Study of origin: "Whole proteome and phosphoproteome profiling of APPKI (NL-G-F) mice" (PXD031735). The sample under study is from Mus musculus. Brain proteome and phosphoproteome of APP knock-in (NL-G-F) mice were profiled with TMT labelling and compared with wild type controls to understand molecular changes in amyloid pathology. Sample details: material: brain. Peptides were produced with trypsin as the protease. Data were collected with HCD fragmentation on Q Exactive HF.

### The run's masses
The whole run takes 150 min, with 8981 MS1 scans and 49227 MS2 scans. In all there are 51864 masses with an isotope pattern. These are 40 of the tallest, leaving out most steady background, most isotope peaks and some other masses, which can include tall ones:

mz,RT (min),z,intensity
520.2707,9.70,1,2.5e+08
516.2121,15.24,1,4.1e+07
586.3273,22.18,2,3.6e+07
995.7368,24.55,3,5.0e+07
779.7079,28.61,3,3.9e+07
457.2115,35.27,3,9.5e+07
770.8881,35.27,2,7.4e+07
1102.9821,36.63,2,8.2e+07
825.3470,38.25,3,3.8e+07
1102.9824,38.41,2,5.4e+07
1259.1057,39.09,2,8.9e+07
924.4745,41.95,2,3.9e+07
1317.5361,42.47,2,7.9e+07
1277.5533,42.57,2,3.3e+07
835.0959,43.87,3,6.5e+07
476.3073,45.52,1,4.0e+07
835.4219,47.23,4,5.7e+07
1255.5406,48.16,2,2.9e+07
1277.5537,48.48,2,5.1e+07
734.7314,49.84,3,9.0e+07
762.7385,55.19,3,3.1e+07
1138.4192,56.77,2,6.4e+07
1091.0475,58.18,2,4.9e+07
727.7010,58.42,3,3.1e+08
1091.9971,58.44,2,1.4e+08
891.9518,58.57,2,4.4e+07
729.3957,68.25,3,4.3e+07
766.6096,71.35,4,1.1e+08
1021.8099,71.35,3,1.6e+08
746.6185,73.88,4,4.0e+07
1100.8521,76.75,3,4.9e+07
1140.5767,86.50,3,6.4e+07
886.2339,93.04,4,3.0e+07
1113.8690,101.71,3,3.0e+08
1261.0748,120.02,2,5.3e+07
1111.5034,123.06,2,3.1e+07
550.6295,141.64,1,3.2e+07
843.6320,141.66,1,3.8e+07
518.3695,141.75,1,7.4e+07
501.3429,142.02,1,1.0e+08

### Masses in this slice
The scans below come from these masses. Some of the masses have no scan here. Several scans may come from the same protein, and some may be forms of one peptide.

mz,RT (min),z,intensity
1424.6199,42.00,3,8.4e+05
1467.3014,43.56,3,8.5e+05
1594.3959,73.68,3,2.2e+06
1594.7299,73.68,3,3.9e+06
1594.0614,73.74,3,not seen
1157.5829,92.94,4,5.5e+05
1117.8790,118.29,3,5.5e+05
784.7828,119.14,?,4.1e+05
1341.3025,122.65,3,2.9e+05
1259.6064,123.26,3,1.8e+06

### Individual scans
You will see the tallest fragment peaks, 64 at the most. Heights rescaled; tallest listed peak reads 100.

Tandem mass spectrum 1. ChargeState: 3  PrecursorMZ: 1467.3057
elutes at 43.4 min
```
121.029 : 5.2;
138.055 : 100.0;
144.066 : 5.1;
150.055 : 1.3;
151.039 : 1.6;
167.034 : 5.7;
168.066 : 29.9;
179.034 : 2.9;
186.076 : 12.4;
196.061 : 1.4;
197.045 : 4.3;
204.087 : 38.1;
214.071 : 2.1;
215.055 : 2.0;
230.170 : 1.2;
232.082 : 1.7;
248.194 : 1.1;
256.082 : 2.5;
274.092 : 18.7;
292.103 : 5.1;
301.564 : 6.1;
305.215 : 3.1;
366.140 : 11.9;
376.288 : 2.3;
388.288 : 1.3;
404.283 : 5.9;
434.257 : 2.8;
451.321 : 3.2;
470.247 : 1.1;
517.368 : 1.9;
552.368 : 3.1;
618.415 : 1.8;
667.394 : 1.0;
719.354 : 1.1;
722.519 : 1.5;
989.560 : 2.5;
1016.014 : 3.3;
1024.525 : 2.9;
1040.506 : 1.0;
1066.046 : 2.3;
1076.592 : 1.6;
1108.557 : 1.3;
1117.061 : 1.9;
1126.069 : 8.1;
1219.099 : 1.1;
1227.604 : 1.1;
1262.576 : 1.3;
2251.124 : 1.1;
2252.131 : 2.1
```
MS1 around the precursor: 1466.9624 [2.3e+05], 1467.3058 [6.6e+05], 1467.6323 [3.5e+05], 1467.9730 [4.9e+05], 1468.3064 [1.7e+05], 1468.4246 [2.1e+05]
Peptide call: [+304.2071]-VLTNQESPYQNHTGR with an N-glycan of about 2352 Da, composition not settled
Confidence: good
Other possibilities: n/a
Matched peaks:
```
121.029 : 5.2 (?);
138.055 : 100.0 (HexNAc fragment oxonium);
144.066 : 5.1 (HexNAc fragment oxonium);
150.055 : 1.3 (?);
151.039 : 1.6 (?);
167.034 : 5.7 (?);
168.066 : 29.9 (HexNAc-2H2O oxonium);
179.034 : 2.9 (?);
186.076 : 12.4 (HexNAc-H2O oxonium);
196.061 : 1.4 (?);
197.045 : 4.3 (?);
204.087 : 38.1 (HexNAc oxonium);
214.071 : 2.1 (?);
215.055 : 2.0 (?);
230.170 : 1.2 (?);
232.082 : 1.7 (?);
248.194 : 1.1 (?);
256.082 : 2.5 (?);
274.092 : 18.7 (NeuAc-H2O oxonium);
292.103 : 5.1 (NeuAc oxonium);
301.564 : 6.1 (?);
305.215 : 3.1 (intact tag);
366.140 : 11.9 (HexHexNAc oxonium);
376.288 : 2.3 (a1);
388.288 : 1.3 (?);
404.283 : 5.9 (b1);
434.257 : 2.8 (?);
451.321 : 3.2 (?);
470.247 : 1.1 (y4);
517.368 : 1.9 (b2);
552.368 : 3.1 (?);
618.415 : 1.8 (b3);
667.394 : 1.0 (?);
719.354 : 1.1 (?);
722.519 : 1.5 (?);
989.560 : 2.5 (b6);
1016.014 : 3.3 (?);
1024.525 : 2.9 (Y0²⁺);
1040.506 : 1.0 (?);
1066.046 : 2.3 (?);
1076.592 : 1.6 (b7);
1108.557 : 1.3 (?);
1117.061 : 1.9 (?);
1126.069 : 8.1 (Y1²⁺);
1219.099 : 1.1 (?);
1227.604 : 1.1 (Y2²⁺);
1262.576 : 1.3 (?);
2251.124 : 1.1 (Y1);
2252.131 : 2.1 (Y1 13C)
```

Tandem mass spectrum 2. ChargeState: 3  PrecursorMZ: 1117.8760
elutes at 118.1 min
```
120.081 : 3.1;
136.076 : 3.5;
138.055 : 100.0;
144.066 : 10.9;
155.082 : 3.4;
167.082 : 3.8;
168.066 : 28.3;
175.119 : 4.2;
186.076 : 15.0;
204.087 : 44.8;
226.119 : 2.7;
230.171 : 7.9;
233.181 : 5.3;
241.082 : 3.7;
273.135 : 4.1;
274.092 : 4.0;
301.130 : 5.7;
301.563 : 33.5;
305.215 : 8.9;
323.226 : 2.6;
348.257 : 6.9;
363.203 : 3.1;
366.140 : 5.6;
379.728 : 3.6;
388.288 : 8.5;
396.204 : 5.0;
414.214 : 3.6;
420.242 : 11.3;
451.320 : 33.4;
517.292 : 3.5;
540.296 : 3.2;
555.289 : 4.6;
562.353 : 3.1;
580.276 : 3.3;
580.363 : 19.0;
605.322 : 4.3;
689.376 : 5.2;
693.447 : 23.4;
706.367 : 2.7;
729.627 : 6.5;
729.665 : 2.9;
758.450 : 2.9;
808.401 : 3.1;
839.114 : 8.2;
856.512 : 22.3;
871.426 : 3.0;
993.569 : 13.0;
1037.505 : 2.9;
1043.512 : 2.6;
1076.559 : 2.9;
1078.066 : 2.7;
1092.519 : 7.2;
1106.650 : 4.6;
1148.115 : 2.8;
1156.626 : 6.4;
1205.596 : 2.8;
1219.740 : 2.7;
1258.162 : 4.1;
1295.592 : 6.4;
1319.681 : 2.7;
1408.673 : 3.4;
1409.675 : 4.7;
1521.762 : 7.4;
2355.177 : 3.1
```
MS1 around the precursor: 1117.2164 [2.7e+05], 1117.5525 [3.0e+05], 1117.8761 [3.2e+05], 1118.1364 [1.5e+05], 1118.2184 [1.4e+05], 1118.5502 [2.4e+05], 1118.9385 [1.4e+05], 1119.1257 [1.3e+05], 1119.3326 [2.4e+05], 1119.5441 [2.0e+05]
Peptide call: no confident match

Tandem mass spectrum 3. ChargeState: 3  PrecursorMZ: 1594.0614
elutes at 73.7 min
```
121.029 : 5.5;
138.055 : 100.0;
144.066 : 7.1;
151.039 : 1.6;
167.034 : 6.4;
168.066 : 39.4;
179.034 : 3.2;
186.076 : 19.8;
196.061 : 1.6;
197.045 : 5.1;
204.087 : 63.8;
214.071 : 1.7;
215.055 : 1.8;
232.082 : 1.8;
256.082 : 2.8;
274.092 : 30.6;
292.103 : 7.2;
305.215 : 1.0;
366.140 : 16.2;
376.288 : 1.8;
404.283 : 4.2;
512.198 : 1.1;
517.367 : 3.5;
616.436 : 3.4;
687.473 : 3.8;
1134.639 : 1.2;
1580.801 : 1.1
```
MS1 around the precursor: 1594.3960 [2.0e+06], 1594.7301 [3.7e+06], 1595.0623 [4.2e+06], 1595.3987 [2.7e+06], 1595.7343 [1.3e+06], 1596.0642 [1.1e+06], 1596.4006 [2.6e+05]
Peptide call: unknown

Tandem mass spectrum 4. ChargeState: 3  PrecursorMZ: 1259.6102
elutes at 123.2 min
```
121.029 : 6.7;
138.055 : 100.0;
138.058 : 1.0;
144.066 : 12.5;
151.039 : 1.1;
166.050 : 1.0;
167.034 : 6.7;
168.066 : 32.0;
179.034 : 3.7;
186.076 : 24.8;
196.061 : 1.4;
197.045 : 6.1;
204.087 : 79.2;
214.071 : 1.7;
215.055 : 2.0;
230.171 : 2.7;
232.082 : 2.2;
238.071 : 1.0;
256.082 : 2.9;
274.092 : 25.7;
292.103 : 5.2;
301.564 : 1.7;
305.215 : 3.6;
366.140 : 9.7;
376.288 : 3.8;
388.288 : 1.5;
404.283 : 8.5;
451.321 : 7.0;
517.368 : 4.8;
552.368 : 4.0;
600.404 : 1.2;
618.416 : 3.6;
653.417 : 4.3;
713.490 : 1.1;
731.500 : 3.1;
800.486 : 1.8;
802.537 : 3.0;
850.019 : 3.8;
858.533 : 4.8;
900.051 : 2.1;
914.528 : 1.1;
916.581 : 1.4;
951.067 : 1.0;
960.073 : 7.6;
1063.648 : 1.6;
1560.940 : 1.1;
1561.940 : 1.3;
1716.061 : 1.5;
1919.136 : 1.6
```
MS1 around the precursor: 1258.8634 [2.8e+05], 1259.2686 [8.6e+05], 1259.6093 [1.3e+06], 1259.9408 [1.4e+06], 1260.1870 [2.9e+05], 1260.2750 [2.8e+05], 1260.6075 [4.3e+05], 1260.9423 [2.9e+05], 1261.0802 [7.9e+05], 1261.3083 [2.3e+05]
Peptide call: [+304.2071]-VLTLANFTTK[+304.2071] carrying about 2061 Da of N-glycan of unsettled composition
Confidence: good
Other possibilities: n/a
Matched peaks:
```
121.029 : 6.7 (?);
138.055 : 100.0 (HexNAc fragment oxonium);
138.058 : 1.0 (?);
144.066 : 12.5 (HexNAc fragment oxonium);
151.039 : 1.1 (?);
166.050 : 1.0 (?);
167.034 : 6.7 (?);
168.066 : 32.0 (HexNAc-2H2O oxonium);
179.034 : 3.7 (?);
186.076 : 24.8 (HexNAc-H2O oxonium);
196.061 : 1.4 (?);
197.045 : 6.1 (?);
204.087 : 79.2 (HexNAc oxonium);
214.071 : 1.7 (?);
215.055 : 2.0 (?);
230.171 : 2.7 (?);
232.082 : 2.2 (?);
238.071 : 1.0 (?);
256.082 : 2.9 (?);
274.092 : 25.7 (?);
292.103 : 5.2 (?);
301.564 : 1.7 (?);
305.215 : 3.6 (intact tag);
366.140 : 9.7 (HexHexNAc oxonium);
376.288 : 3.8 (a1);
388.288 : 1.5 (?);
404.283 : 8.5 (b1);
451.321 : 7.0 (y1);
517.368 : 4.8 (b2);
552.368 : 4.0 (y2);
600.404 : 1.2 (b3-H2O);
618.416 : 3.6 (b3);
653.417 : 4.3 (y3);
713.490 : 1.1 (b4-H2O);
731.500 : 3.1 (b4);
800.486 : 1.8 (y4);
802.537 : 3.0 (b5);
850.019 : 3.8 (?);
858.533 : 4.8 (Y0²⁺);
900.051 : 2.1 (?);
914.528 : 1.1 (y5);
916.581 : 1.4 (b6);
951.067 : 1.0 (?);
960.073 : 7.6 (Y1²⁺);
1063.648 : 1.6 (b7);
1560.940 : 1.1 (?);
1561.940 : 1.3 (?);
1716.061 : 1.5 (Y0);
1919.136 : 1.6 (Y1)
```

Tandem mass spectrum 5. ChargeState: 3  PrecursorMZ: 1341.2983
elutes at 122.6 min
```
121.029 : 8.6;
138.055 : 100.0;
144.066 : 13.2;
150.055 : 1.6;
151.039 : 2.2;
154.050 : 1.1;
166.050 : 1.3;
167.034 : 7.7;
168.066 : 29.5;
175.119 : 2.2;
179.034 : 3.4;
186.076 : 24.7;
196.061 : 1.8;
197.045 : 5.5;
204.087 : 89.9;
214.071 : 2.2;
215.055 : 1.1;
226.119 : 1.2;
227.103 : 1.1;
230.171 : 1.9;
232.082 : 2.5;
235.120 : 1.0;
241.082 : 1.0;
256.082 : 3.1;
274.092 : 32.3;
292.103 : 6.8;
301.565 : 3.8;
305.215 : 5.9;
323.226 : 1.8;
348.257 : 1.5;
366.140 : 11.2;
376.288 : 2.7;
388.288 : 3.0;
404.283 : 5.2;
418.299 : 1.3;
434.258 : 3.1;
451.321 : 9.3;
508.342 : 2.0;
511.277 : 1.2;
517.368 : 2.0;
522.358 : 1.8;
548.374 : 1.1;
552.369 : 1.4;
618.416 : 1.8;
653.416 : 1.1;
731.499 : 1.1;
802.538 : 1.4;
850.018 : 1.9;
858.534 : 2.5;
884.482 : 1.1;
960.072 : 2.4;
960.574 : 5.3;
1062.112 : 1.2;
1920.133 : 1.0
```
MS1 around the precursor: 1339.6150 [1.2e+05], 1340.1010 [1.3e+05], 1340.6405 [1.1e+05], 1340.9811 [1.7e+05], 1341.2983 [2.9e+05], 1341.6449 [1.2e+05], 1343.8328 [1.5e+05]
Peptide call: [+304.2071]-VLTLANFTTK[+304.2071] plus an N-glycan near 2304 Da; its composition is open, taking the precursor as the M+2 isotope peak
Confidence: good
Other possibilities: n/a
Matched peaks:
```
121.029 : 8.6 (?);
138.055 : 100.0 (HexNAc fragment oxonium);
144.066 : 13.2 (HexNAc fragment oxonium);
150.055 : 1.6 (?);
151.039 : 2.2 (?);
154.050 : 1.1 (?);
166.050 : 1.3 (?);
167.034 : 7.7 (?);
168.066 : 29.5 (HexNAc-2H2O oxonium);
175.119 : 2.2 (?);
179.034 : 3.4 (?);
186.076 : 24.7 (HexNAc-H2O oxonium);
196.061 : 1.8 (?);
197.045 : 5.5 (?);
204.087 : 89.9 (HexNAc oxonium);
214.071 : 2.2 (?);
215.055 : 1.1 (?);
226.119 : 1.2 (?);
227.103 : 1.1 (?);
230.171 : 1.9 (?);
232.082 : 2.5 (?);
235.120 : 1.0 (?);
241.082 : 1.0 (?);
256.082 : 3.1 (?);
274.092 : 32.3 (NeuAc-H2O oxonium);
292.103 : 6.8 (NeuAc oxonium);
301.565 : 3.8 (?);
305.215 : 5.9 (intact tag);
323.226 : 1.8 (?);
348.257 : 1.5 (?);
366.140 : 11.2 (HexHexNAc oxonium);
376.288 : 2.7 (a1);
388.288 : 3.0 (?);
404.283 : 5.2 (b1);
418.299 : 1.3 (?);
434.258 : 3.1 (?);
451.321 : 9.3 (y1);
508.342 : 2.0 (?);
511.277 : 1.2 (?);
517.368 : 2.0 (b2);
522.358 : 1.8 (?);
548.374 : 1.1 (?);
552.369 : 1.4 (y2);
618.416 : 1.8 (b3);
653.416 : 1.1 (y3);
731.499 : 1.1 (b4);
802.538 : 1.4 (b5);
850.018 : 1.9 (?);
858.534 : 2.5 (Y0²⁺);
884.482 : 1.1 (?);
960.072 : 2.4 (Y1²⁺);
960.574 : 5.3 (Y1²⁺ 13C);
1062.112 : 1.2 (?);
1920.133 : 1.0 (?)
```

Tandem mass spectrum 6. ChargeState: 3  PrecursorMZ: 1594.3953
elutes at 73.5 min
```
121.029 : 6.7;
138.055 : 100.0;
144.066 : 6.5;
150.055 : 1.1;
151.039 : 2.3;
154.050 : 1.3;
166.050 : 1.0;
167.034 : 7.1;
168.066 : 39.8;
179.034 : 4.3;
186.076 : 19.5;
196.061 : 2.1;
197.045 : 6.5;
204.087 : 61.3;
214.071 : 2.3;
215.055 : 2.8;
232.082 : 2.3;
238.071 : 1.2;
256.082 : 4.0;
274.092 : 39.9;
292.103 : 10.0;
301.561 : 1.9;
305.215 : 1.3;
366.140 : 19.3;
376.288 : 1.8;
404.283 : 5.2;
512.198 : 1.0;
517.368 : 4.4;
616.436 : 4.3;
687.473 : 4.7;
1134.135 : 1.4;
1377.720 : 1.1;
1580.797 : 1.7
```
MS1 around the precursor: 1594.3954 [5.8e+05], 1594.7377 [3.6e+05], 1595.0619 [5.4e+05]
Peptide call: no reliable match

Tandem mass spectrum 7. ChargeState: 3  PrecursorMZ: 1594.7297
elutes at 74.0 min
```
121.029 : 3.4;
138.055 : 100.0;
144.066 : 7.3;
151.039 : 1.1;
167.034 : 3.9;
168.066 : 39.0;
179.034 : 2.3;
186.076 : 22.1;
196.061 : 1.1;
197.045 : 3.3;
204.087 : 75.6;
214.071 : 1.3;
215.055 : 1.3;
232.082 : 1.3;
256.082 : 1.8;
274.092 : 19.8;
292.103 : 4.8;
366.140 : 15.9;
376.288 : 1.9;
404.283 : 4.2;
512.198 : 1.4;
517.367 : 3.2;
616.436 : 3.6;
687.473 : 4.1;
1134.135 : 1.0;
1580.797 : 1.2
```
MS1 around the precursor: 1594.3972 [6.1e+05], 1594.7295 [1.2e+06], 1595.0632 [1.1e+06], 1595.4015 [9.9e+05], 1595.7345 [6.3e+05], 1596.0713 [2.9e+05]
Peptide call: unassigned

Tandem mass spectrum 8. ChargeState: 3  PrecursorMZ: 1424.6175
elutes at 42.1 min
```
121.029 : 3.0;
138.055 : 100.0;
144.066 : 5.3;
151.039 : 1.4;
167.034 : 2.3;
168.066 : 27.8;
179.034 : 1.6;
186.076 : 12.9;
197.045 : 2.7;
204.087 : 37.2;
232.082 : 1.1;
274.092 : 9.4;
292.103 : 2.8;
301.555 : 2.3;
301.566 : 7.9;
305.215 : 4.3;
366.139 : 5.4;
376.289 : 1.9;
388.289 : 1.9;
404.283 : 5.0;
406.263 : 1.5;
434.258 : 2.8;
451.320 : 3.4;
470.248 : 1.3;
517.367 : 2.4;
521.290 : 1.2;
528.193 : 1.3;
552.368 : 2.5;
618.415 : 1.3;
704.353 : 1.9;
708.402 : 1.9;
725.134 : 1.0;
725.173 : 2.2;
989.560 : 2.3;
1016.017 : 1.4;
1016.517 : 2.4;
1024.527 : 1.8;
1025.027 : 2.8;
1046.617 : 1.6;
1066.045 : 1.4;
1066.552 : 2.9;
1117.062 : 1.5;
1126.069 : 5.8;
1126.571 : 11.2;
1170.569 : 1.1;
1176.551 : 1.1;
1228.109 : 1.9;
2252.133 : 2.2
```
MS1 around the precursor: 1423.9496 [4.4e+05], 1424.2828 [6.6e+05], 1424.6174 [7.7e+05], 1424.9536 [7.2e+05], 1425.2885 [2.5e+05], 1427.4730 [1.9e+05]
Peptide call: [+304.2071]-VLTNQESPYQNHTGR, glycosylated (about 2223 Da of glycan, composition uncertain), taking the precursor as the M+1 isotope peak
Confidence: good
Other possibilities: n/a
Matched peaks:
```
121.029 : 3.0 (?);
138.055 : 100.0 (HexNAc fragment oxonium);
144.066 : 5.3 (HexNAc fragment oxonium);
151.039 : 1.4 (?);
167.034 : 2.3 (?);
168.066 : 27.8 (HexNAc-2H2O oxonium);
179.034 : 1.6 (?);
186.076 : 12.9 (HexNAc-H2O oxonium);
197.045 : 2.7 (?);
204.087 : 37.2 (HexNAc oxonium);
232.082 : 1.1 (?);
274.092 : 9.4 (?);
292.103 : 2.8 (?);
301.555 : 2.3 (?);
301.566 : 7.9 (?);
305.215 : 4.3 (intact tag);
366.139 : 5.4 (HexHexNAc oxonium);
376.289 : 1.9 (a1);
388.289 : 1.9 (?);
404.283 : 5.0 (b1);
406.263 : 1.5 (?);
434.258 : 2.8 (?);
451.320 : 3.4 (?);
470.248 : 1.3 (y4);
517.367 : 2.4 (b2);
521.290 : 1.2 (?);
528.193 : 1.3 (Hex2HexNAc oxonium);
552.368 : 2.5 (?);
618.415 : 1.3 (b3);
704.353 : 1.9 (?);
708.402 : 1.9 (?);
725.134 : 1.0 (?);
725.173 : 2.2 (?);
989.560 : 2.3 (b6);
1016.017 : 1.4 (?);
1016.517 : 2.4 (?);
1024.527 : 1.8 (Y0²⁺);
1025.027 : 2.8 (Y0²⁺ 13C);
1046.617 : 1.6 (?);
1066.045 : 1.4 (?);
1066.552 : 2.9 (?);
1117.062 : 1.5 (?);
1126.069 : 5.8 (Y1²⁺);
1126.571 : 11.2 (Y1²⁺ 13C);
1170.569 : 1.1 (?);
1176.551 : 1.1 (?);
1228.109 : 1.9 (?);
2252.133 : 2.2 (?)
```

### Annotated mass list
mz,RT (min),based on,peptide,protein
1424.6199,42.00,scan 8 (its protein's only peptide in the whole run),"[+304.2071]-VLTNQESPYQNHTGR with an N-glycan of about 2223 Da, composition not settled, taking the precursor as the M+1 isotope peak",C1qa (rests on one peptide)
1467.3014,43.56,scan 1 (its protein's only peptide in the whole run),"[+304.2071]-VLTNQESPYQNHTGR, glycosylated (about 2352 Da of glycan, composition uncertain)",C1qa (rests on one peptide)
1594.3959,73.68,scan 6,not assigned,-
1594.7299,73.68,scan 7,not assigned,-
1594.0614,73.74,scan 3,not assigned,-
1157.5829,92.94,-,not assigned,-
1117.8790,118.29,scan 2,not assigned,-
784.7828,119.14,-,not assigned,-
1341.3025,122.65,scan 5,"[+304.2071]-VLTLANFTTK[+304.2071] plus an N-glycan near 2304 Da; its composition is open, taking the precursor as the M+2 isotope peak",Thy1
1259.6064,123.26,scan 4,[+304.2071]-VLTLANFTTK[+304.2071] plus an N-glycan near 2061 Da; its composition is open,Thy1